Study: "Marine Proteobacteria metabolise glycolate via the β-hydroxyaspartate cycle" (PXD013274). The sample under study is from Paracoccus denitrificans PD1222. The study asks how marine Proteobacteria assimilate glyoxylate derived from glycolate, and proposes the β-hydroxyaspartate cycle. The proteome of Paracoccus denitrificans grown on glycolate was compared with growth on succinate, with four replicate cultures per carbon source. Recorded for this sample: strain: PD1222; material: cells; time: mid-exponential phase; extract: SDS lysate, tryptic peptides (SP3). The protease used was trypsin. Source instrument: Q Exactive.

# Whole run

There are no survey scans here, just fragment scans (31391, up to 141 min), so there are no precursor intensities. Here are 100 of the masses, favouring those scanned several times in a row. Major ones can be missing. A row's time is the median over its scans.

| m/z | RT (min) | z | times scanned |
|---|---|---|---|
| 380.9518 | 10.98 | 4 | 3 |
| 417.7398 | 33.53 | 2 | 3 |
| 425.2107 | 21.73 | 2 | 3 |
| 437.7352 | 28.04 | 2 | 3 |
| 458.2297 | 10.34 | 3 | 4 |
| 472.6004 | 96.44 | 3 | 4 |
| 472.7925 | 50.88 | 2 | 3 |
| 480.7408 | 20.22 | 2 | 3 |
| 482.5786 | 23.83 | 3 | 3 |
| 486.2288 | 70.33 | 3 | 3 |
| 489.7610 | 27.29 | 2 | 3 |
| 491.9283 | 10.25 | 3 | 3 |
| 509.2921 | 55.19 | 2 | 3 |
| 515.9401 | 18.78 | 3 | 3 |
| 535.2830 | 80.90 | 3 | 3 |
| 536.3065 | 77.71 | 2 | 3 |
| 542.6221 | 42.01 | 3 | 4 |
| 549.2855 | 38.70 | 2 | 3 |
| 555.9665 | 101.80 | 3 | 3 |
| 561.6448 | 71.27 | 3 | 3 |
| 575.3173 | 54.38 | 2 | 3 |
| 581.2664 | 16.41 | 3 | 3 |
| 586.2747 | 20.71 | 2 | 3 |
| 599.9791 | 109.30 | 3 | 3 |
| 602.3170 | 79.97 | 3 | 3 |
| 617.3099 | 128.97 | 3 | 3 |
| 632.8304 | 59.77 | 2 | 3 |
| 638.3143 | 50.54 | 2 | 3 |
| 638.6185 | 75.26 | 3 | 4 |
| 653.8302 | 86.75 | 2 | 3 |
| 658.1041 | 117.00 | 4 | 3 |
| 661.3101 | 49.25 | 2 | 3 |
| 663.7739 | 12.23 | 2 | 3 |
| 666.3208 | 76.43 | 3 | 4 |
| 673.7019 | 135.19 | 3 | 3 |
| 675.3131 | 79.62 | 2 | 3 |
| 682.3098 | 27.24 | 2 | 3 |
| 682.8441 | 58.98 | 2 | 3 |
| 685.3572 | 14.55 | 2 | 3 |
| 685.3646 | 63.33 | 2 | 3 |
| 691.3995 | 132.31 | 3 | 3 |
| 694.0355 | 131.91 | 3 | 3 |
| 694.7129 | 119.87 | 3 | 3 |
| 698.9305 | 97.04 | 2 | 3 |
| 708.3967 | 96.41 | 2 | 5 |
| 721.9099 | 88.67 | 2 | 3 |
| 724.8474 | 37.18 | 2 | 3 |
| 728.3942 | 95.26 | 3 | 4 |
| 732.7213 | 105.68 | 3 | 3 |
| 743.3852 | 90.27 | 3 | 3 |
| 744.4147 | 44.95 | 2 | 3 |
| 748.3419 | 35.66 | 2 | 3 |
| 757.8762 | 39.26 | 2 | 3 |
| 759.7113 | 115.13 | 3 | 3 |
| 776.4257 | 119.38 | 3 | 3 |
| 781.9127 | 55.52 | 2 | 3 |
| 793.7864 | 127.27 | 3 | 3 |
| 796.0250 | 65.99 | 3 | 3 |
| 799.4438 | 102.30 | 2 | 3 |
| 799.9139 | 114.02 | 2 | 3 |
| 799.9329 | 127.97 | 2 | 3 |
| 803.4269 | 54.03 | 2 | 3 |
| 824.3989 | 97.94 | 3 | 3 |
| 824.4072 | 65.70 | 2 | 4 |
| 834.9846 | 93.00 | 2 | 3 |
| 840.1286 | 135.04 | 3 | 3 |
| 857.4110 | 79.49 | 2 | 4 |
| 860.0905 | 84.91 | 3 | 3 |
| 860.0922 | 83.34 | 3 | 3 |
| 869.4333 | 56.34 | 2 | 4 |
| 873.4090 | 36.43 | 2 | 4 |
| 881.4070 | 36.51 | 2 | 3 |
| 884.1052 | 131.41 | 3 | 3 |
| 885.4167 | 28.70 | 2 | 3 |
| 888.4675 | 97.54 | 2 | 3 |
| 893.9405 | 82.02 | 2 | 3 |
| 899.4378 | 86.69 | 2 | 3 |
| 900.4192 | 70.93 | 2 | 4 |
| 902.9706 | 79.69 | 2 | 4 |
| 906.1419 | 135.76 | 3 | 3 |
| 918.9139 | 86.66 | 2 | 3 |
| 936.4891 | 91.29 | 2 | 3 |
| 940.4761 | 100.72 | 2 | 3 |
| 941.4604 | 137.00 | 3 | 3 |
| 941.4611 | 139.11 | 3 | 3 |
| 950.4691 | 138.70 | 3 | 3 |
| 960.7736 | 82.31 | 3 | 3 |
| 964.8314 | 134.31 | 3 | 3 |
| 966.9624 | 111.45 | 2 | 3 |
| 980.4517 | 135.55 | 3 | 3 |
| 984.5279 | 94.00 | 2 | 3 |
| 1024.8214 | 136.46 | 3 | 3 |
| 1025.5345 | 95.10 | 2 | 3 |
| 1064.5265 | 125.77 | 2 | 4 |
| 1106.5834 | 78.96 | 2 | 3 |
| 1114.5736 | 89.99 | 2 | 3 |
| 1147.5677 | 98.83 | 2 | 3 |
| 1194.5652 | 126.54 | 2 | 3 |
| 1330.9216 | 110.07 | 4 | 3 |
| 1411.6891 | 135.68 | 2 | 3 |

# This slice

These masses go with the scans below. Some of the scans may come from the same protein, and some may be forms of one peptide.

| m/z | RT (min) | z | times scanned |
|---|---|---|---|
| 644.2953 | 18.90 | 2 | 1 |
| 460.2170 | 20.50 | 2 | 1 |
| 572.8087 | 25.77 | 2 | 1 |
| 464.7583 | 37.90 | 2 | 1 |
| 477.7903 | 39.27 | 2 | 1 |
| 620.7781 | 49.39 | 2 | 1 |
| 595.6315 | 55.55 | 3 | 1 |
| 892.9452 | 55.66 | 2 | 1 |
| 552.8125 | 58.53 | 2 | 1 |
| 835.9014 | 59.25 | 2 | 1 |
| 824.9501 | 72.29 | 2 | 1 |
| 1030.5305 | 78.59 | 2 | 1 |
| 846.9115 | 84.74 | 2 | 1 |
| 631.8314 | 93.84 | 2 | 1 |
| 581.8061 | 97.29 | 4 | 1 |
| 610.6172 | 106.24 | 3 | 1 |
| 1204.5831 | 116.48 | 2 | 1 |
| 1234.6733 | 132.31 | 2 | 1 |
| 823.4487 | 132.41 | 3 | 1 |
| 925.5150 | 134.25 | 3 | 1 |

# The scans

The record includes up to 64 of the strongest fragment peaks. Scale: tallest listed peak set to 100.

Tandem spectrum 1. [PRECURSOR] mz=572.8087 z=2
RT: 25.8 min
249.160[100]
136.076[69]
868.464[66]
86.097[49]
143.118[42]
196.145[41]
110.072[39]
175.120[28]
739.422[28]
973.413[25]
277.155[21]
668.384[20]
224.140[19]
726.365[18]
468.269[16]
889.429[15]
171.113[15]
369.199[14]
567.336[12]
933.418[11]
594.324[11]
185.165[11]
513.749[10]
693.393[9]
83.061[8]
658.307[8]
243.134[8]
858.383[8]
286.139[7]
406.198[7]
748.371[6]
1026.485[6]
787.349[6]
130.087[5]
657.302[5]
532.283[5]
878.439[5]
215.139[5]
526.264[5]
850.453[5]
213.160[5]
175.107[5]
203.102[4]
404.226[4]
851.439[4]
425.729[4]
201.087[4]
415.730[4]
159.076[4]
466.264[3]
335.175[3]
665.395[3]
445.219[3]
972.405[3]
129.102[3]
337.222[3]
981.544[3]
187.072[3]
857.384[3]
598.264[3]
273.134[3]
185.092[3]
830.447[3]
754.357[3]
Proposed peptide: YIEATVVGHR, 0.99
From: Exodeoxyribonuclease III (Pden_0929, A1B0J6)
Ion assignments:
249.160[100] a2
136.076[69] imm(Y)
868.464[66] y8
86.097[49] imm(L/I)
143.118[42] unassigned
196.145[41] unassigned
110.072[39] imm(H)
175.120[28] y1
739.422[28] y7
973.413[25] unassigned
277.155[21] b2
668.384[20] y6
224.140[19] unassigned
726.365[18] unassigned
468.269[16] y4
889.429[15] unassigned
171.113[15] unassigned
369.199[14] y3
567.336[12] y5
933.418[11] unassigned
594.324[11] unassigned
185.165[11] unassigned
513.749[10] unassigned
693.393[9] unassigned
83.061[8] unassigned
658.307[8] unassigned
243.134[8] int IE
858.383[8] unassigned
286.139[7] unassigned
406.198[7] b3
748.371[6] unassigned
1026.485[6] unassigned
787.349[6] unassigned
130.087[5] unassigned
657.302[5] unassigned
532.283[5] unassigned
878.439[5] unassigned
215.139[5] int IE-CO
526.264[5] unassigned
850.453[5] y8-H2O
213.160[5] unassigned
175.107[5] unassigned
203.102[4] unassigned
404.226[4] unassigned
851.439[4] y8-NH3
425.729[4] y8-H2O++
201.087[4] int EA
415.730[4] unassigned
159.076[4] unassigned
466.264[3] unassigned
335.175[3] unassigned
665.395[3] unassigned
445.219[3] unassigned
972.405[3] unassigned
129.102[3] unassigned
337.222[3] unassigned
981.544[3] y9
187.072[3] unassigned
857.384[3] unassigned
598.264[3] unassigned
273.134[3] unassigned
185.092[3] unassigned
830.447[3] unassigned
754.357[3] unassigned
Probably co-isolated: AVDAEMTYSR (2+), giving 171.113 = b2, 286.139 = b3, 526.264 = y4, 657.302 = y5, 857.384 = y7, 972.405 = y8

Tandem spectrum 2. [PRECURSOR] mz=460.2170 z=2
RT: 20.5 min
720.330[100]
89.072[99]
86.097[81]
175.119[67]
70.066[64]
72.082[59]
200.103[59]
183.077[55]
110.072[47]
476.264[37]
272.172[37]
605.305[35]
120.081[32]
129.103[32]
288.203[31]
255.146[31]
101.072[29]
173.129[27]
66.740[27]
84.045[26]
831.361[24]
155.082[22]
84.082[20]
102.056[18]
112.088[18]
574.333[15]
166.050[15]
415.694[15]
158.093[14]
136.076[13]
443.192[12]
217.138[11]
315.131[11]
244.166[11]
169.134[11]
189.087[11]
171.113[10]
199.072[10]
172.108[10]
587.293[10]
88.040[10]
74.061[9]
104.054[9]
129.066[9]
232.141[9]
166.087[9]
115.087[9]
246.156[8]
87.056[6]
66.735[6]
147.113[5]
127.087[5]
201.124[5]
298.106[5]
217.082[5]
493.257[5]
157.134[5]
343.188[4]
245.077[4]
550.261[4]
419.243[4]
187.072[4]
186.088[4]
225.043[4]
Proposed peptide: AQDEGFPR, 0.99
From: Exodeoxyribonuclease III (Pden_0929, A1B0J6)
Ion assignments:
720.330[100] y6
89.072[99] unassigned
86.097[81] unassigned
175.119[67] y1
70.066[64] imm(P)
72.082[59] unassigned
200.103[59] b2
183.077[55] b2-NH3
110.072[47] unassigned
476.264[37] y4
272.172[37] y2
605.305[35] y5
120.081[32] imm(F)
129.103[32] unassigned
288.203[31] unassigned
255.146[31] y2-NH3
101.072[29] imm(Q)
173.129[27] unassigned
66.740[27] unassigned
84.045[26] imm(E-H2O)
831.361[24] y7-NH3
155.082[22] unassigned
84.082[20] unassigned
102.056[18] imm(E)
112.088[18] imm(R-NH3)
574.333[15] unassigned
166.050[15] unassigned
415.694[15] y7-H2O++
158.093[14] y1-NH3
136.076[13] unassigned
443.192[12] unassigned
217.138[11] unassigned
315.131[11] b3
244.166[11] unassigned
169.134[11] unassigned
189.087[11] unassigned
171.113[10] unassigned
199.072[10] unassigned
172.108[10] a2
587.293[10] y5-H2O
88.040[10] imm(D)
74.061[9] unassigned
104.054[9] unassigned
129.066[9] unassigned
232.141[9] unassigned
166.087[9] unassigned
115.087[9] unassigned
246.156[8] unassigned
87.056[6] unassigned
66.735[6] unassigned
147.113[5] unassigned
127.087[5] unassigned
201.124[5] unassigned
298.106[5] b3-NH3
217.082[5] int DE-CO
493.257[5] unassigned
157.134[5] unassigned
343.188[4] unassigned
245.077[4] int DE
550.261[4] unassigned
419.243[4] y3
187.072[4] int EG
186.088[4] unassigned
225.043[4] unassigned

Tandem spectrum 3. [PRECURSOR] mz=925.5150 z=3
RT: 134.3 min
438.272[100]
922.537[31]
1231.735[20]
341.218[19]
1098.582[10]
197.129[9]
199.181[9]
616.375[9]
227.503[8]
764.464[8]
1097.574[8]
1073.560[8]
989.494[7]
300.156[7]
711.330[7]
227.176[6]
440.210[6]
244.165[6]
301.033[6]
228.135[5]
Proposed peptide: LIAAEGADTIAAFIGEPVLGTGGIVPPPK, 0.90
From: Aminotransferase (Pden_0290, A1AYR0)
Ion assignments:
438.272[100] y4
922.537[31] y10
1231.735[20] y13
341.218[19] y3
1098.582[10] b12 iso1
197.129[9] int PV
199.181[9] a2
616.375[9] y13++
227.503[8] unassigned
764.464[8] y8
1097.574[8] b12
1073.560[8] unassigned
989.494[7] unassigned
300.156[7] int IGE
711.330[7] unassigned
227.176[6] b2
440.210[6] unassigned
244.165[6] y2
301.033[6] unassigned
228.135[5] int GGI

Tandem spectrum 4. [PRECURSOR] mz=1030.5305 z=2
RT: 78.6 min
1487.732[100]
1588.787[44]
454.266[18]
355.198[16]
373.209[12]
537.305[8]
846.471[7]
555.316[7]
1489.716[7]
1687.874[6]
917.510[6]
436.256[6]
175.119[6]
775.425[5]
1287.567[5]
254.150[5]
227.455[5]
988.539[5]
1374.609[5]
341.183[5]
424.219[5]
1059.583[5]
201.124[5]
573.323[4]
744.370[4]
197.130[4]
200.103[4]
Proposed peptide: GTLTVTPSDEAAAAASEVTLR, 0.90
From: Iron uptake system protein EfeO (Pden_1734, A1B2T7)
Ion assignments:
1487.732[100] y15
1588.787[44] y16
454.266[18] b5-H2O
355.198[16] b4-H2O
373.209[12] b4
537.305[8] unassigned
846.471[7] y8
555.316[7] b6-H2O
1489.716[7] unassigned
1687.874[6] y17
917.510[6] y9
436.256[6] unassigned
175.119[6] y1
775.425[5] y7
1287.567[5] unassigned
254.150[5] b3-H2O
227.455[5] unassigned
988.539[5] y10
1374.609[5] unassigned
341.183[5] unassigned
424.219[5] unassigned
1059.583[5] y11
201.124[5] int TV
573.323[4] b6
744.370[4] y15++
197.130[4] unassigned
200.103[4] unassigned

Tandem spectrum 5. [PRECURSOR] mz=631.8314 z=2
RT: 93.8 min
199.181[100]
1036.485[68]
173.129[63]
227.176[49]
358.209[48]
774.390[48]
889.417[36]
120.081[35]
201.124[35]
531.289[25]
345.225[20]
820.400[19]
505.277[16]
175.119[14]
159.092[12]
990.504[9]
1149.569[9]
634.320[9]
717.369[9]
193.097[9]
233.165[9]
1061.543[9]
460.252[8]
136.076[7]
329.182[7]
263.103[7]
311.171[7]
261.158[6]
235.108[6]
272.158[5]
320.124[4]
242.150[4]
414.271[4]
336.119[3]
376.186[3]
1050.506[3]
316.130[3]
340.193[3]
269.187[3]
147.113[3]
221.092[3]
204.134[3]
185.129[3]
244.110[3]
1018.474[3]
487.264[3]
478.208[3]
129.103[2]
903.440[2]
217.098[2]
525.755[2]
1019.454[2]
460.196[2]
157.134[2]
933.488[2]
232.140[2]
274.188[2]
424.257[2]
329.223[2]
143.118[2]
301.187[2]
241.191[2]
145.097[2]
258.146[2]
Proposed peptide: ILFDGWADAVR, 0.99
From: Exodeoxyribonuclease III (Pden_0929, A1B0J6)
Ion assignments:
199.181[100] a2
1036.485[68] y9
173.129[63] unassigned
227.176[49] b2
358.209[48] unassigned
774.390[48] y7
889.417[36] y8
120.081[35] imm(F)
201.124[35] unassigned
531.289[25] y5
345.225[20] y3
820.400[19] unassigned
505.277[16] unassigned
175.119[14] y1
159.092[12] imm(W)
990.504[9] unassigned
1149.569[9] y10
634.320[9] unassigned
717.369[9] y6
193.097[9] unassigned
233.165[9] int LF-CO
1061.543[9] unassigned
460.252[8] y4
136.076[7] unassigned
329.182[7] unassigned
263.103[7] int FD
311.171[7] unassigned
261.158[6] int LF
235.108[6] int FD-CO
272.158[5] unassigned
320.124[4] int FDG
242.150[4] unassigned
414.271[4] unassigned
336.119[3] unassigned
376.186[3] int LFD
1050.506[3] unassigned
316.130[3] unassigned
340.193[3] unassigned
269.187[3] unassigned
147.113[3] unassigned
221.092[3] unassigned
204.134[3] unassigned
185.129[3] unassigned
244.110[3] int GW
1018.474[3] y9-H2O
487.264[3] unassigned
478.208[3] unassigned
129.103[2] unassigned
903.440[2] unassigned
217.098[2] unassigned
525.755[2] unassigned
1019.454[2] y9-NH3
460.196[2] unassigned
157.134[2] unassigned
933.488[2] unassigned
232.140[2] unassigned
274.188[2] y2
424.257[2] unassigned
329.223[2] unassigned
143.118[2] unassigned
301.187[2] unassigned
241.191[2] unassigned
145.097[2] unassigned
258.146[2] unassigned

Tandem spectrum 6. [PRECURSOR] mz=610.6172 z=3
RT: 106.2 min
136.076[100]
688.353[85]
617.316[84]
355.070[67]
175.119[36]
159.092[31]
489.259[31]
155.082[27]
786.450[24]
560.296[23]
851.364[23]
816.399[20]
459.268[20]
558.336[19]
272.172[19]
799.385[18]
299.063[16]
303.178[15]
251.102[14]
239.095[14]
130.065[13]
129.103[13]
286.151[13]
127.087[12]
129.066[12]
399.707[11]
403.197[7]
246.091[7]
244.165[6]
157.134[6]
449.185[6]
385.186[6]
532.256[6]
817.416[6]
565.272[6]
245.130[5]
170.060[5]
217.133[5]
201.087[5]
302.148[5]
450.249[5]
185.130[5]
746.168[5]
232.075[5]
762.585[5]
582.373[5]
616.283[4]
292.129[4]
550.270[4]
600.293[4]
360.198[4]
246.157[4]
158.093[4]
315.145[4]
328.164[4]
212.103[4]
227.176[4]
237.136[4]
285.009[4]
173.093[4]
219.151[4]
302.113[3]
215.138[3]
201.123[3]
Proposed peptide: GPFTFWDYQAGAWQR, 0.99
From: Exodeoxyribonuclease III (Pden_0929, A1B0J6)
Ion assignments:
136.076[100] imm(Y)
688.353[85] y6
617.316[84] y5
355.070[67] unassigned
175.119[36] y1
159.092[31] imm(W)
489.259[31] y3
155.082[27] b2
786.450[24] unassigned
560.296[23] y4
851.364[23] b7
816.399[20] y7
459.268[20] unassigned
558.336[19] unassigned
272.172[19] unassigned
799.385[18] y7-NH3
299.063[16] unassigned
303.178[15] y2
251.102[14] unassigned
239.095[14] unassigned
130.065[13] unassigned
129.103[13] unassigned
286.151[13] y2-NH3
127.087[12] a2
129.066[12] int AG
399.707[11] unassigned
403.197[7] b4
246.091[7] unassigned
244.165[6] unassigned
157.134[6] unassigned
449.185[6] int FWD
385.186[6] b4-H2O
532.256[6] b5-H2O
817.416[6] unassigned
565.272[6] unassigned
245.130[5] y3++
170.060[5] unassigned
217.133[5] unassigned
201.087[5] unassigned
302.148[5] b3
450.249[5] unassigned
185.130[5] unassigned
746.168[5] unassigned
232.075[5] unassigned
762.585[5] unassigned
582.373[5] unassigned
616.283[4] unassigned
292.129[4] int YQ
550.270[4] b5
600.293[4] y5-NH3
360.198[4] unassigned
246.157[4] unassigned
158.093[4] y1-NH3
315.145[4] int WQ
328.164[4] int QAGA
212.103[4] unassigned
227.176[4] unassigned
237.136[4] unassigned
285.009[4] unassigned
173.093[4] unassigned
219.151[4] unassigned
302.113[3] int WD
215.138[3] unassigned
201.123[3] unassigned

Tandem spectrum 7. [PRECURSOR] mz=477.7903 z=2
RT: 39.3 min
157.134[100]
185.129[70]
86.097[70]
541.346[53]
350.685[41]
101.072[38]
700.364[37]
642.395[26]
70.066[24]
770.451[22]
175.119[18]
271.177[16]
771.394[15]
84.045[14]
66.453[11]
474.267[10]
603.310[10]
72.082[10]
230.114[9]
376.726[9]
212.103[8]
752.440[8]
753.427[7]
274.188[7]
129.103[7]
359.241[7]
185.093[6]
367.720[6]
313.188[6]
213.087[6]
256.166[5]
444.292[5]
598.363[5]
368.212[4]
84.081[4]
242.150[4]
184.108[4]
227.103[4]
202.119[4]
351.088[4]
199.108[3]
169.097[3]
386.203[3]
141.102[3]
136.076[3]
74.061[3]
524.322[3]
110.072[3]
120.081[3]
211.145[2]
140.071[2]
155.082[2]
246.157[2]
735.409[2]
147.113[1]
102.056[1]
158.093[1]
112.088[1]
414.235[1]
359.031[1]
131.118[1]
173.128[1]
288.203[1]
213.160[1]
Proposed peptide: ALQTPGIVR, 0.99
From: DNA-3-methyladenine glycosylase I (Pden_2024, A1B3M2)
Ion assignments:
157.134[100] a2
185.129[70] b2
86.097[70] imm(L/I)
541.346[53] y5
350.685[41] unassigned
101.072[38] imm(Q)
700.364[37] unassigned
642.395[26] y6
70.066[24] imm(P)
770.451[22] y7
175.119[18] y1
271.177[16] y5++
771.394[15] unassigned
84.045[14] imm(Q-NH3)
66.453[11] unassigned
474.267[10] unassigned
603.310[10] unassigned
72.082[10] imm(V)
230.114[9] int QT
376.726[9] y7-H2O++
212.103[8] int QT-H2O
752.440[8] y7-H2O
753.427[7] y7-NH3
274.188[7] y2
129.103[7] unassigned
359.241[7] unassigned
185.093[6] unassigned
367.720[6] unassigned
313.188[6] b3
213.087[6] unassigned
256.166[5] unassigned
444.292[5] y4
598.363[5] unassigned
368.212[4] unassigned
84.081[4] unassigned
242.150[4] int LQ
184.108[4] unassigned
227.103[4] unassigned
202.119[4] int QT-CO
351.088[4] unassigned
199.108[3] int TP
169.097[3] unassigned
386.203[3] unassigned
141.102[3] unassigned
136.076[3] unassigned
74.061[3] imm(T)
524.322[3] y5-NH3
110.072[3] unassigned
120.081[3] unassigned
211.145[2] unassigned
140.071[2] unassigned
155.082[2] int PG
246.157[2] unassigned
735.409[2] unassigned
147.113[1] unassigned
102.056[1] unassigned
158.093[1] y1-NH3
112.088[1] imm(R-NH3)
414.235[1] b4
359.031[1] unassigned
131.118[1] unassigned
173.128[1] unassigned
288.203[1] unassigned
213.160[1] int IV

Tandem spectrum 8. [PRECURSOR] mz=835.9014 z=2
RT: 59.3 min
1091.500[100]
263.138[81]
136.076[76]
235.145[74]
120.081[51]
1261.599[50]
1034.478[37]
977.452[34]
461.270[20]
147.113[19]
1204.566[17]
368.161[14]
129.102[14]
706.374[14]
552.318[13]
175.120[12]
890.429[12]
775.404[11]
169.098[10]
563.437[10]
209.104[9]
Proposed peptide: VYFGLGGSDANETNVK, 0.99
From: Aminotransferase (Pden_0290, A1AYR0)
Ion assignments:
1091.500[100] y11
263.138[81] b2
136.076[76] imm(Y)
235.145[74] a2
120.081[51] imm(F)
1261.599[50] y13
1034.478[37] y10
977.452[34] y9
461.270[20] y4
147.113[19] y1
1204.566[17] y12
368.161[14] int YFG
129.102[14] y1-H2O
706.374[14] unassigned
552.318[13] unassigned
175.120[12] unassigned
890.429[12] y8
775.404[11] y7
169.098[10] unassigned
563.437[10] unassigned
209.104[9] unassigned

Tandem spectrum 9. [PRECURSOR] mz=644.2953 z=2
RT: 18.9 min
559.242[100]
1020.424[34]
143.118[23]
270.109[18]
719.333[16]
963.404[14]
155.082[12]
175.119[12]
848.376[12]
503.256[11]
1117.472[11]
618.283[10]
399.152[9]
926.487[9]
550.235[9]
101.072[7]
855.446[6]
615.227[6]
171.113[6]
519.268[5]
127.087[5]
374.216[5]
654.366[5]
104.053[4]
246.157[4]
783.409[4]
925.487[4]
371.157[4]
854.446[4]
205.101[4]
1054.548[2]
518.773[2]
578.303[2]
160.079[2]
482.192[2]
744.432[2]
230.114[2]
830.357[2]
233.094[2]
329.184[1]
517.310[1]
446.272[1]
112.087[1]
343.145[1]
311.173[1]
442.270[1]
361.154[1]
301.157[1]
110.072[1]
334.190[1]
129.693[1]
Proposed peptide: GLPGDETDEQAR, 0.99
From: Exodeoxyribonuclease III (Pden_0929, A1B0J6)
Ion assignments:
559.242[100] y10++
1020.424[34] y9
143.118[23] a2
270.109[18] int PGD
719.333[16] y6
963.404[14] y8
155.082[12] int PG
175.119[12] y1
848.376[12] y7
503.256[11] y4
1117.472[11] y10
618.283[10] y5
399.152[9] int PGDE
926.487[9] unassigned
550.235[9] y10-H2O++
101.072[7] imm(Q)
855.446[6] unassigned
615.227[6] int PGDETD
171.113[6] b2
519.268[5] unassigned
127.087[5] int PG-CO
374.216[5] y3
654.366[5] unassigned
104.053[4] unassigned
246.157[4] y2
783.409[4] unassigned
925.487[4] unassigned
371.157[4] unassigned
854.446[4] unassigned
205.101[4] unassigned
1054.548[2] unassigned
518.773[2] unassigned
578.303[2] unassigned
160.079[2] unassigned
482.192[2] unassigned
744.432[2] unassigned
230.114[2] unassigned
830.357[2] unassigned
233.094[2] unassigned
329.184[1] unassigned
517.310[1] unassigned
446.272[1] unassigned
112.087[1] imm(R-NH3)
343.145[1] unassigned
311.173[1] unassigned
442.270[1] unassigned
361.154[1] unassigned
301.157[1] unassigned
110.072[1] unassigned
334.190[1] unassigned
129.693[1] unassigned
Probably co-isolated: MTQAAEHALSAR (2+), giving 233.094 = b2, 361.154 = b3, 446.272 = y4, 517.310 = y5, 654.366 = y6, 783.409 = y7, 854.446 = y8, 925.487 = y9

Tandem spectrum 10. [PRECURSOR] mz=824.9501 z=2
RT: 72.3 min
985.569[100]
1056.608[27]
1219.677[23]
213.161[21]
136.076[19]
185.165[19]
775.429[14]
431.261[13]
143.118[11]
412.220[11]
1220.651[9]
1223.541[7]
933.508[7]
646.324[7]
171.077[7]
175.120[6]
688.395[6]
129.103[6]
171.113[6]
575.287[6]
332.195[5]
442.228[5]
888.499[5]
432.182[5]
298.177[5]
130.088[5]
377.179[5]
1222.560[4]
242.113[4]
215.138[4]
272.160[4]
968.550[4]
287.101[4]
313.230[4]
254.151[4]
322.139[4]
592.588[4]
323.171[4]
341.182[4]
Proposed peptide: GLTSAYAPLSGSIVGQK, 0.99
From: Aminotransferase (Pden_0290, A1AYR0)
Ion assignments:
985.569[100] y10
1056.608[27] y11
1219.677[23] y12
213.161[21] int IV
136.076[19] imm(Y)
185.165[19] int IV-CO
775.429[14] y8
431.261[13] y4
143.118[11] a2
412.220[11] b5-H2O
1220.651[9] unassigned
1223.541[7] unassigned
933.508[7] unassigned
646.324[7] b7-H2O
171.077[7] unassigned
175.120[6] unassigned
688.395[6] y7
129.103[6] y1-H2O
171.113[6] b2
575.287[6] b6-H2O
332.195[5] y3
442.228[5] int PLSGS
888.499[5] y9
432.182[5] unassigned
298.177[5] int PLS
130.088[5] y1-NH3
377.179[5] unassigned
1222.560[4] unassigned
242.113[4] unassigned
215.138[4] int LT
272.160[4] b3
968.550[4] y10-NH3
287.101[4] unassigned
313.230[4] unassigned
254.151[4] b3-H2O
322.139[4] int SAY
592.588[4] unassigned
323.171[4] unassigned
341.182[4] b4-H2O

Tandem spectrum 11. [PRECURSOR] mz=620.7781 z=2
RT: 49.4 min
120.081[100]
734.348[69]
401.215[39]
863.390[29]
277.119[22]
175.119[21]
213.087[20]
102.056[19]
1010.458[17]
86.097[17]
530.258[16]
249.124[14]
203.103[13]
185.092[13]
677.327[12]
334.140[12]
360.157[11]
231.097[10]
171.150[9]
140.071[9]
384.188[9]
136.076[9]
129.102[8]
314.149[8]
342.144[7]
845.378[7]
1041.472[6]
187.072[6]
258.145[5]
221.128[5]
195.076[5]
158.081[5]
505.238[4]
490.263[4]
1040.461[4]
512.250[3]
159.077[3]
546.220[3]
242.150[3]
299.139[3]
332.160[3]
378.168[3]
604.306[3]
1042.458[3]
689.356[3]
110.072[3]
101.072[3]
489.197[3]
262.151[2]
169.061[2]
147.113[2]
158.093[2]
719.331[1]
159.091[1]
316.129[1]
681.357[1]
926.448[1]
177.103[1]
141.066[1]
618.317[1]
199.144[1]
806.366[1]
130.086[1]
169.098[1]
Proposed peptide: ETFEGFEPER, 0.99
From: DNA-3-methyladenine glycosylase I (Pden_2024, A1B3M2)
Ion assignments:
120.081[100] imm(F)
734.348[69] y6
401.215[39] y3
863.390[29] y7
277.119[22] int FE
175.119[21] y1
213.087[20] b2-H2O
102.056[19] a1
1010.458[17] y8
86.097[17] unassigned
530.258[16] y4
249.124[14] int TF
203.103[13] a2
185.092[13] unassigned
677.327[12] y5
334.140[12] int FEG
360.157[11] b3-H2O
231.097[10] b2
171.150[9] unassigned
140.071[9] unassigned
384.188[9] y3-NH3
136.076[9] unassigned
129.102[8] unassigned
314.149[8] unassigned
342.144[7] unassigned
845.378[7] y7-H2O
1041.472[6] unassigned
187.072[6] int EG
258.145[5] unassigned
221.128[5] int TF-CO
195.076[5] unassigned
158.081[5] unassigned
505.238[4] unassigned
490.263[4] unassigned
1040.461[4] unassigned
512.250[3] y4-H2O
159.077[3] int EG-CO
546.220[3] b5-H2O
242.150[3] unassigned
299.139[3] unassigned
332.160[3] unassigned
378.168[3] b3
604.306[3] unassigned
1042.458[3] unassigned
689.356[3] unassigned
110.072[3] unassigned
101.072[3] unassigned
489.197[3] b4-H2O
262.151[2] unassigned
169.061[2] int EG-H2O
147.113[2] unassigned
158.093[2] y1-NH3
719.331[1] unassigned
159.091[1] unassigned
316.129[1] int FEG-H2O
681.357[1] unassigned
926.448[1] unassigned
177.103[1] unassigned
141.066[1] unassigned
618.317[1] unassigned
199.144[1] unassigned
806.366[1] unassigned
130.086[1] unassigned
169.098[1] unassigned

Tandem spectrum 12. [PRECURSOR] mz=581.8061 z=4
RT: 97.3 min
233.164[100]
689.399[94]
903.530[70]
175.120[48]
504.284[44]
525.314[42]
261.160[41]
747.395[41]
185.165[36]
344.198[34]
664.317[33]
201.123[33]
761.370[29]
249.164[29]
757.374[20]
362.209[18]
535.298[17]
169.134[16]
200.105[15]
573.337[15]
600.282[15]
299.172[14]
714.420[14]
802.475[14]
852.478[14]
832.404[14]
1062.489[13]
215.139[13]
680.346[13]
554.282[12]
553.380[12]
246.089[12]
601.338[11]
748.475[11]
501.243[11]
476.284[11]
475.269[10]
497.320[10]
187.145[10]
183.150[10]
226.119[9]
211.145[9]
Proposed peptide: KFDLPLAQVIHTEAPYYYR, 0.99
From: Aminotransferase (Pden_0290, A1AYR0)
Ion assignments:
233.164[100] unassigned
689.399[94] unassigned
903.530[70] unassigned
175.120[48] y1
504.284[44] b4
525.314[42] unassigned
261.160[41] unassigned
747.395[41] unassigned
185.165[36] unassigned
344.198[34] unassigned
664.317[33] y4
201.123[33] unassigned
761.370[29] y5
249.164[29] unassigned
757.374[20] unassigned
362.209[18] unassigned
535.298[17] unassigned
169.134[16] unassigned
200.105[15] unassigned
573.337[15] unassigned
600.282[15] y9++
299.172[14] int AQV
714.420[14] b6
802.475[14] unassigned
852.478[14] unassigned
832.404[14] y6
1062.489[13] y8
215.139[13] unassigned
680.346[13] unassigned
554.282[12] unassigned
553.380[12] unassigned
246.089[12] unassigned
601.338[11] b5
748.475[11] unassigned
501.243[11] y3
476.284[11] unassigned
475.269[10] unassigned
497.320[10] unassigned
187.145[10] unassigned
183.150[10] unassigned
226.119[9] unassigned
211.145[9] unassigned

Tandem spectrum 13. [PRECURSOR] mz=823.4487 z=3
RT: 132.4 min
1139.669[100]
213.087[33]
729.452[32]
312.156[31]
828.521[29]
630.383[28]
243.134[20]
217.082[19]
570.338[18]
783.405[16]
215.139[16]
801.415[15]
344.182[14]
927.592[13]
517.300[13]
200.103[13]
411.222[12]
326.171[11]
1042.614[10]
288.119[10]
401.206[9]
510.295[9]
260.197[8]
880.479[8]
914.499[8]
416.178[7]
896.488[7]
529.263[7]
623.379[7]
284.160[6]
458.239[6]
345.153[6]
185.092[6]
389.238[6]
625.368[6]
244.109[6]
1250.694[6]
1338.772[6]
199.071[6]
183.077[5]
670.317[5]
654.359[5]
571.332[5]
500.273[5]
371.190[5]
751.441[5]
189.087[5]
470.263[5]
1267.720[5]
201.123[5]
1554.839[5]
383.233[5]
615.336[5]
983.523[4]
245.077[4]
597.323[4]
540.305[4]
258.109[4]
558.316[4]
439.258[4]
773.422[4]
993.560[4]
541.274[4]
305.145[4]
Proposed peptide: IETLTGWLSEAQPDVVVLQEIK, 0.99
From: Exodeoxyribonuclease III (Pden_0929, A1B0J6)
Ion assignments:
1139.669[100] y10
213.087[33] int PD
729.452[32] y6
312.156[31] int PDV
828.521[29] y7
630.383[28] y5
243.134[20] b2
217.082[19] int SE
570.338[18] y10++
783.405[16] b7-H2O
215.139[16] a2
801.415[15] b7
344.182[14] b3
927.592[13] y8
517.300[13] y4
200.103[13] int AQ
411.222[12] int PDVV
326.171[11] b3-H2O
1042.614[10] y9
288.119[10] int SEA
401.206[9] int LSEA
510.295[9] int PDVVV
260.197[8] y2
880.479[8] unassigned
914.499[8] b8
416.178[7] int SEAQ
896.488[7] b8-H2O
529.263[7] unassigned
623.379[7] int PDVVVL
284.160[6] unassigned
458.239[6] int LTGW
345.153[6] int TGW
185.092[6] int PD-CO
389.238[6] y3
625.368[6] y11-H2O++
244.109[6] int GW
1250.694[6] y11-NH3
1338.772[6] y12
199.071[6] int SE-H2O
183.077[5] unassigned
670.317[5] unassigned
654.359[5] unassigned
571.332[5] unassigned
500.273[5] y4-NH3
371.190[5] int LQE
751.441[5] unassigned
189.087[5] int SE-CO
470.263[5] int VLQE
1267.720[5] y11
201.123[5] int LS
1554.839[5] y14
383.233[5] unassigned
615.336[5] b6
983.523[4] b9-H2O
245.077[4] unassigned
597.323[4] b6-H2O
540.305[4] b5-H2O
258.109[4] int QE
558.316[4] b5
439.258[4] b4-H2O
773.422[4] a7
993.560[4] unassigned
541.274[4] unassigned
305.145[4] unassigned

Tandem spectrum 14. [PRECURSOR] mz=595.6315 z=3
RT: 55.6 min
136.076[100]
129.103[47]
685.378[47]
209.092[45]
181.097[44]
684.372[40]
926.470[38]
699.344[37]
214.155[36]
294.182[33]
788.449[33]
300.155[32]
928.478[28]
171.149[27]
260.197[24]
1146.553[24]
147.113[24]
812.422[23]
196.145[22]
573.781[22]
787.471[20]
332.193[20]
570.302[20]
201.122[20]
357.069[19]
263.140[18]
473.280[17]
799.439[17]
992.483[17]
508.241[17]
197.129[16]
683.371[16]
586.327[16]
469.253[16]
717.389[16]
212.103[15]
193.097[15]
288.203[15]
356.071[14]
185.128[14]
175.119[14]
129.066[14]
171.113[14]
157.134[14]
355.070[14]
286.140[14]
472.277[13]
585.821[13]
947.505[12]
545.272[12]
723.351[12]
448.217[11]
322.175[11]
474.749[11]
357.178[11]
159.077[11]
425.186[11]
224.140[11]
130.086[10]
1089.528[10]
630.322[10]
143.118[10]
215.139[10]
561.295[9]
Proposed peptide: EPIADLGYNIETHGQK, 0.99
From: Exodeoxyribonuclease III (Pden_0929, A1B0J6)
Ion assignments:
136.076[100] imm(Y)
129.103[47] y1-H2O
685.378[47] unassigned
209.092[45] b2-H2O
181.097[44] unassigned
684.372[40] unassigned
926.470[38] y8
699.344[37] y6
214.155[36] unassigned
294.182[33] unassigned
788.449[33] unassigned
300.155[32] int IAD
928.478[28] unassigned
171.149[27] unassigned
260.197[24] unassigned
1146.553[24] y10
147.113[24] y1
812.422[23] y7
196.145[22] unassigned
573.781[22] y10++
787.471[20] unassigned
332.193[20] y3
570.302[20] y5
201.122[20] unassigned
357.069[19] unassigned
263.140[18] unassigned
473.280[17] unassigned
799.439[17] unassigned
992.483[17] unassigned
508.241[17] b5-H2O
197.129[16] unassigned
683.371[16] unassigned
586.327[16] unassigned
469.253[16] y4
717.389[16] unassigned
212.103[15] unassigned
193.097[15] unassigned
288.203[15] unassigned
356.071[14] unassigned
185.128[14] unassigned
175.119[14] unassigned
129.066[14] unassigned
171.113[14] unassigned
157.134[14] unassigned
355.070[14] unassigned
286.140[14] int DLG
472.277[13] unassigned
585.821[13] unassigned
947.505[12] unassigned
545.272[12] y9++
723.351[12] y13++
448.217[11] int LGYN
322.175[11] b3-H2O
474.749[11] unassigned
357.178[11] int NIE
159.077[11] unassigned
425.186[11] unassigned
224.140[11] unassigned
130.086[10] y1-NH3
1089.528[10] y9
630.322[10] y11++
143.118[10] unassigned
215.139[10] unassigned
561.295[9] unassigned

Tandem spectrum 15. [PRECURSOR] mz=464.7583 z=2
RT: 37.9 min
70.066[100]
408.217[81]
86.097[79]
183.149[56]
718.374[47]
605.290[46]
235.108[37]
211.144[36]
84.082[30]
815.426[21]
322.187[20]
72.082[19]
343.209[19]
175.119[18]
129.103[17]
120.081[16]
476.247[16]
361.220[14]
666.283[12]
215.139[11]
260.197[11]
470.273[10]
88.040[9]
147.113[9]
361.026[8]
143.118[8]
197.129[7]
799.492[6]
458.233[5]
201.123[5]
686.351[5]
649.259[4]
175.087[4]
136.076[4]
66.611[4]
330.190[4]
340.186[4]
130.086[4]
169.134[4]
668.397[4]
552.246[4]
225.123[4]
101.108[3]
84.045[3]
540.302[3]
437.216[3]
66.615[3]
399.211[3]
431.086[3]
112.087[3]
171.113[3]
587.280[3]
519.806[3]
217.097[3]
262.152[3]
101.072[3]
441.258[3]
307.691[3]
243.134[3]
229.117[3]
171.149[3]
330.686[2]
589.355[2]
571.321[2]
Proposed peptide: LPLEDVSR, 0.99
From: Exodeoxyribonuclease III (Pden_0929, A1B0J6)
Ion assignments:
70.066[100] imm(P)
408.217[81] y7++
86.097[79] imm(L/I)
183.149[56] a2
718.374[47] y6
605.290[46] y5
235.108[37] unassigned
211.144[36] b2
84.082[30] unassigned
815.426[21] y7
322.187[20] unassigned
72.082[19] imm(V)
343.209[19] y3-H2O
175.119[18] y1
129.103[17] unassigned
120.081[16] unassigned
476.247[16] y4
361.220[14] y3
666.283[12] unassigned
215.139[11] int LE-CO
260.197[11] unassigned
470.273[10] unassigned
88.040[9] imm(D)
147.113[9] unassigned
361.026[8] unassigned
143.118[8] unassigned
197.129[7] unassigned
799.492[6] unassigned
458.233[5] y4-H2O
201.123[5] unassigned
686.351[5] unassigned
649.259[4] unassigned
175.087[4] unassigned
136.076[4] unassigned
66.611[4] unassigned
330.190[4] unassigned
340.186[4] int PLE
130.086[4] unassigned
169.134[4] unassigned
668.397[4] unassigned
552.246[4] unassigned
225.123[4] int LE-H2O
101.108[3] unassigned
84.045[3] imm(E-H2O)
540.302[3] unassigned
437.216[3] unassigned
66.615[3] unassigned
399.211[3] y7-H2O++
431.086[3] unassigned
112.087[3] imm(R-NH3)
171.113[3] unassigned
587.280[3] y5-H2O
519.806[3] unassigned
217.097[3] unassigned
262.152[3] y2
101.072[3] unassigned
441.258[3] unassigned
307.691[3] unassigned
243.134[3] int LE
229.117[3] unassigned
171.149[3] unassigned
330.686[2] unassigned
589.355[2] unassigned
571.321[2] unassigned

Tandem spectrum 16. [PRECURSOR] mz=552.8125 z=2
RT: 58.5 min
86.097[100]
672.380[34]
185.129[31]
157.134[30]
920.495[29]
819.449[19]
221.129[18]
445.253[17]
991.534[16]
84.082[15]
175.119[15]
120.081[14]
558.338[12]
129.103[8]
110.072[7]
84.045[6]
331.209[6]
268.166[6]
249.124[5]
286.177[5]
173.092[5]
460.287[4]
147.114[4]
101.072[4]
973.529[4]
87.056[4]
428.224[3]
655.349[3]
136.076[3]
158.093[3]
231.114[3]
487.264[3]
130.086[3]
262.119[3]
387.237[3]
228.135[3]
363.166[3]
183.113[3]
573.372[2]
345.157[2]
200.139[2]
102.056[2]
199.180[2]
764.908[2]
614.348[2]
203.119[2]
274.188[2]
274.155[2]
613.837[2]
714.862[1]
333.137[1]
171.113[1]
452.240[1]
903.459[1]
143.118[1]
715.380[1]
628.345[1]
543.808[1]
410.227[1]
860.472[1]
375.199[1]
Proposed peptide: IATFNINGVR, 0.99
From: Exodeoxyribonuclease III (Pden_0929, A1B0J6)
Ion assignments:
86.097[100] imm(L/I)
672.380[34] y6
185.129[31] b2
157.134[30] a2
920.495[29] y8
819.449[19] y7
221.129[18] int TF-CO
445.253[17] y4
991.534[16] y9
84.082[15] unassigned
175.119[15] y1
120.081[14] imm(F)
558.338[12] y5
129.103[8] unassigned
110.072[7] unassigned
84.045[6] unassigned
331.209[6] y3
268.166[6] b3-H2O
249.124[5] int TF
286.177[5] b3
173.092[5] int AT
460.287[4] unassigned
147.114[4] unassigned
101.072[4] unassigned
973.529[4] y9-H2O
87.056[4] imm(N)
428.224[3] y4-NH3
655.349[3] y6-NH3
136.076[3] unassigned
158.093[3] y1-NH3
231.114[3] int TF-H2O
487.264[3] y9-H2O++
130.086[3] unassigned
262.119[3] int FN
387.237[3] unassigned
228.135[3] int NI
363.166[3] int TFN
183.113[3] unassigned
573.372[2] unassigned
345.157[2] int TFN-H2O
200.139[2] int NI-CO
102.056[2] unassigned
199.180[2] unassigned
764.908[2] unassigned
614.348[2] unassigned
203.119[2] unassigned
274.188[2] y2
274.155[2] unassigned
613.837[2] unassigned
714.862[1] unassigned
333.137[1] unassigned
171.113[1] unassigned
452.240[1] y8-NH3++
903.459[1] unassigned
143.118[1] unassigned
715.380[1] unassigned
628.345[1] unassigned
543.808[1] prec-H2O++
410.227[1] y7++
860.472[1] unassigned
375.199[1] unassigned

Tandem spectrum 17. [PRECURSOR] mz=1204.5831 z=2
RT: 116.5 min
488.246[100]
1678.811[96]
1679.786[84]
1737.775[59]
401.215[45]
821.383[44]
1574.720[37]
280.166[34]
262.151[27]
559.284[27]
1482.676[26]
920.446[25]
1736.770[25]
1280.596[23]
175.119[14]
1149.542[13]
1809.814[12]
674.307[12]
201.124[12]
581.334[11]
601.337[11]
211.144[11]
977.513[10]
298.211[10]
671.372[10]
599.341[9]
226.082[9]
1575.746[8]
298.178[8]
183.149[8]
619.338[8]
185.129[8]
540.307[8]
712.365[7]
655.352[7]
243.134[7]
Proposed peptide: ALLATEMPVAMMGDYNVIPESR, 0.99
From: Exodeoxyribonuclease III (Pden_0929, A1B0J6)
Ion assignments:
488.246[100] y4
1678.811[96] y15
1679.786[84] unassigned
1737.775[59] unassigned
401.215[45] unassigned
821.383[44] unassigned
1574.720[37] unassigned
280.166[34] unassigned
262.151[27] y2
559.284[27] unassigned
1482.676[26] y13
920.446[25] unassigned
1736.770[25] unassigned
1280.596[23] y11
175.119[14] y1
1149.542[13] y10
1809.814[12] y16
674.307[12] unassigned
201.124[12] unassigned
581.334[11] b6-H2O
601.337[11] y5
211.144[11] int IP
977.513[10] y8
298.211[10] b3
671.372[10] unassigned
599.341[9] b6
226.082[9] unassigned
1575.746[8] unassigned
298.178[8] unassigned
183.149[8] int IP-CO
619.338[8] unassigned
185.129[8] b2
540.307[8] unassigned
712.365[7] b7-H2O
655.352[7] unassigned
243.134[7] unassigned

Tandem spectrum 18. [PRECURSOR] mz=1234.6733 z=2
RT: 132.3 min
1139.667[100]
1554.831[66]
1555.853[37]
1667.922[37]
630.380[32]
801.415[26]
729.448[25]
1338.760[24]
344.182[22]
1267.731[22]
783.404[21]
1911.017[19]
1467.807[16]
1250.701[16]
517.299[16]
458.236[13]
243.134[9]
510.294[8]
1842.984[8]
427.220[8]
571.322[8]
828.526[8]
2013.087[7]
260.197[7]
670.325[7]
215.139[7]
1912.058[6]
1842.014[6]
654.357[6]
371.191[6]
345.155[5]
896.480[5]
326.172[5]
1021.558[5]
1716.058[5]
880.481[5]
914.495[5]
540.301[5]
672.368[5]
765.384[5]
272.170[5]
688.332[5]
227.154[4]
Same neutral mass as scan 13, at another charge and at about the same time. Recurring here: that scan's y4, y5, y6, y7, y10, y11, y12 and y14.
Proposed peptide: IETLTGWLSEAQPDVVVLQEIK, 0.99
From: Exodeoxyribonuclease III (Pden_0929, A1B0J6)
Ion assignments:
1139.667[100] y10
1554.831[66] y14
1555.853[37] unassigned
1667.922[37] y15
630.380[32] y5
801.415[26] b7
729.448[25] y6
1338.760[24] y12
344.182[22] b3
1267.731[22] y11
783.404[21] b7-H2O
1911.017[19] y17
1467.807[16] y13
1250.701[16] y11-NH3
517.299[16] y4
458.236[13] unassigned
243.134[9] b2
510.294[8] int PDVVV
1842.984[8] unassigned
427.220[8] unassigned
571.322[8] unassigned
828.526[8] y7
2013.087[7] unassigned
260.197[7] y2
670.325[7] unassigned
215.139[7] a2
1912.058[6] unassigned
1842.014[6] unassigned
654.357[6] unassigned
371.191[6] int LQE
345.155[5] int TGW
896.480[5] b8-H2O
326.172[5] b3-H2O
1021.558[5] unassigned
1716.058[5] unassigned
880.481[5] unassigned
914.495[5] b8
540.301[5] b5-H2O
672.368[5] unassigned
765.384[5] unassigned
272.170[5] unassigned
688.332[5] unassigned
227.154[4] unassigned

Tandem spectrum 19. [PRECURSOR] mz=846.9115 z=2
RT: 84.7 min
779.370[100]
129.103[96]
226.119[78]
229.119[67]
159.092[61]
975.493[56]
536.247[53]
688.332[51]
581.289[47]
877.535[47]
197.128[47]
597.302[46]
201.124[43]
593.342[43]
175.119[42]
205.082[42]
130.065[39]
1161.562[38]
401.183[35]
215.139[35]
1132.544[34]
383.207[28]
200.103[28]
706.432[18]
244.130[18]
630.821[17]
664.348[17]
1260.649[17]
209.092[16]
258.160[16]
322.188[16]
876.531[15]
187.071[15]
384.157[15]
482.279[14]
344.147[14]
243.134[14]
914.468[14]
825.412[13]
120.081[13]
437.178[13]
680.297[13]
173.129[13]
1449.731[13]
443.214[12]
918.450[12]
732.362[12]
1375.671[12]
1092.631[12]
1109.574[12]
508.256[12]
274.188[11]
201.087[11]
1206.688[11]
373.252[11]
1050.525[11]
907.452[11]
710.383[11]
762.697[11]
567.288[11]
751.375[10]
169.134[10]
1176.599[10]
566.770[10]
Proposed peptide: DKPSDHVPVWVDLDA, 0.99
From: Exodeoxyribonuclease III (Pden_0929, A1B0J6)
Ion assignments:
779.370[100] b7
129.103[96] unassigned
226.119[78] b2-H2O
229.119[67] unassigned
159.092[61] imm(W)
975.493[56] b9
536.247[53] int PSDHV
688.332[51] b12++
581.289[47] b10++
877.535[47] unassigned
197.128[47] unassigned
597.302[46] int PVWVD
201.124[43] unassigned
593.342[43] unassigned
175.119[42] unassigned
205.082[42] y2
130.065[39] unassigned
1161.562[38] b10
401.183[35] int WVD
215.139[35] unassigned
1132.544[34] unassigned
383.207[28] int PVW
200.103[28] unassigned
706.432[18] unassigned
244.130[18] b2
630.821[17] b11++
664.348[17] unassigned
1260.649[17] b11
209.092[16] unassigned
258.160[16] unassigned
322.188[16] unassigned
876.531[15] unassigned
187.071[15] y2-H2O
384.157[15] unassigned
482.279[14] int VPVW
344.147[14] int DLD
243.134[14] unassigned
914.468[14] y8
825.412[13] unassigned
120.081[13] unassigned
437.178[13] int PSDH
680.297[13] b6
173.129[13] unassigned
1449.731[13] unassigned
443.214[12] int VDLD
918.450[12] unassigned
732.362[12] unassigned
1375.671[12] b12
1092.631[12] unassigned
1109.574[12] unassigned
508.256[12] unassigned
274.188[11] unassigned
201.087[11] unassigned
1206.688[11] unassigned
373.252[11] unassigned
1050.525[11] unassigned
907.452[11] unassigned
710.383[11] int PVWVDL
762.697[11] unassigned
567.288[11] unassigned
751.375[10] a7
169.134[10] unassigned
1176.599[10] unassigned
566.770[10] unassigned

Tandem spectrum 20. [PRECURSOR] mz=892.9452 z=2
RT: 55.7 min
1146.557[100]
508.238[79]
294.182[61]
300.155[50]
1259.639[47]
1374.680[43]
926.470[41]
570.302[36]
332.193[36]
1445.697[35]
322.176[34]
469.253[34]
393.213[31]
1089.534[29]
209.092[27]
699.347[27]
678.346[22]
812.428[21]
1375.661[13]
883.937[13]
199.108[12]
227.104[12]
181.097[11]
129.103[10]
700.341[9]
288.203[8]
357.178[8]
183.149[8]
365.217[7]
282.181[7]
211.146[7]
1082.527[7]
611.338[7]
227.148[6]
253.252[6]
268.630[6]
Same neutral mass as scan 14, in a different charge state and at about the same time. Recurring here: scan 14's y3, y4, y5, y6, y7, y8, y9 and y10.
Proposed peptide: EPIADLGYNIETHGQK, 0.99
From: Exodeoxyribonuclease III (Pden_0929, A1B0J6)
Ion assignments:
1146.557[100] y10
508.238[79] b5-H2O
294.182[61] unassigned
300.155[50] int IAD
1259.639[47] y11
1374.680[43] y12
926.470[41] y8
570.302[36] y5
332.193[36] y3
1445.697[35] y13
322.176[34] b3-H2O
469.253[34] y4
393.213[31] b4-H2O
1089.534[29] y9
209.092[27] b2-H2O
699.347[27] y6
678.346[22] b7-H2O
812.428[21] y7
1375.661[13] unassigned
883.937[13] prec-H2O++
199.108[12] a2
227.104[12] b2
181.097[11] unassigned
129.103[10] y1-H2O
700.341[9] unassigned
288.203[8] unassigned
357.178[8] int NIE
183.149[8] int PI-CO
365.217[7] unassigned
282.181[7] int PIA
211.146[7] int PI
1082.527[7] unassigned
611.338[7] unassigned
227.148[6] unassigned
253.252[6] unassigned
268.630[6] unassigned

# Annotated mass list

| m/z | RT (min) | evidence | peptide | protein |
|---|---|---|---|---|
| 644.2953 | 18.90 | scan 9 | GLPGDETDEQAR | Exodeoxyribonuclease III (A1B0J6) |
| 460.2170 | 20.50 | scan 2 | AQDEGFPR | Exodeoxyribonuclease III (A1B0J6) |
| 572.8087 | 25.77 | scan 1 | YIEATVVGHR | Exodeoxyribonuclease III (A1B0J6) |
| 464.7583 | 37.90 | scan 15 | LPLEDVSR | Exodeoxyribonuclease III (A1B0J6) |
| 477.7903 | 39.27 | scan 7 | ALQTPGIVR | DNA-3-methyladenine glycosylase I (A1B3M2) |
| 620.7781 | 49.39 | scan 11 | ETFEGFEPER | DNA-3-methyladenine glycosylase I (A1B3M2) |
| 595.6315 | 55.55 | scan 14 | EPIADLGYNIETHGQK | Exodeoxyribonuclease III (A1B0J6) |
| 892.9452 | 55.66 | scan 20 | EPIADLGYNIETHGQK | Exodeoxyribonuclease III (A1B0J6) |
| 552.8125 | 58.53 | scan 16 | IATFNINGVR | Exodeoxyribonuclease III (A1B0J6) |
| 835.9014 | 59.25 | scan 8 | VYFGLGGSDANETNVK | Aminotransferase (A1AYR0) |
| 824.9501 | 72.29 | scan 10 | GLTSAYAPLSGSIVGQK | Aminotransferase (A1AYR0) |
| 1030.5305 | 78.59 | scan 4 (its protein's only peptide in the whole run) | GTLTVTPSDEAAAAASEVTLR | Iron uptake system protein EfeO (A1B2T7) (rests on one peptide) |
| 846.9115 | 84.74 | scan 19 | DKPSDHVPVWVDLDA | Exodeoxyribonuclease III (A1B0J6) |
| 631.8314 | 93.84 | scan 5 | ILFDGWADAVR | Exodeoxyribonuclease III (A1B0J6) |
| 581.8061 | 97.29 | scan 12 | KFDLPLAQVIHTEAPYYYR | Aminotransferase (A1AYR0) |
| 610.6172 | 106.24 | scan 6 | GPFTFWDYQAGAWQR | Exodeoxyribonuclease III (A1B0J6) |
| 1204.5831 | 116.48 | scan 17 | ALLATEMPVAMMGDYNVIPESR | Exodeoxyribonuclease III (A1B0J6) |
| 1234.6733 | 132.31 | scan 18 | IETLTGWLSEAQPDVVVLQEIK | Exodeoxyribonuclease III (A1B0J6) |
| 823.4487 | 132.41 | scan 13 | IETLTGWLSEAQPDVVVLQEIK | Exodeoxyribonuclease III (A1B0J6) |
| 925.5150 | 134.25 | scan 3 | LIAAEGADTIAAFIGEPVLGTGGIVPPPK | Aminotransferase (A1AYR0) |

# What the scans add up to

- Scans 1, 2, 5, 6, 9, 13, 14, 15, 16, 17, 18, 19 and 20: 11 peptides of Exodeoxyribonuclease III (Pden_0929, A1B0J6). These scans cover residues 3-12, 15-60, 71-100, 136-157, 182-192, 201-215 and 247-261 of its 261 residues.
- Scans 3, 8, 10 and 12: 4 peptides of Aminotransferase (Pden_0290, A1AYR0). These scans cover residues 113-128, 171-189, 211-239 and 289-305 of its 456 residues.
- Scans 7 and 11: 2 peptides of DNA-3-methyladenine glycosylase I (Pden_2024, A1B3M2). These scans cover residues 62-71 and 83-91 of its 194 residues.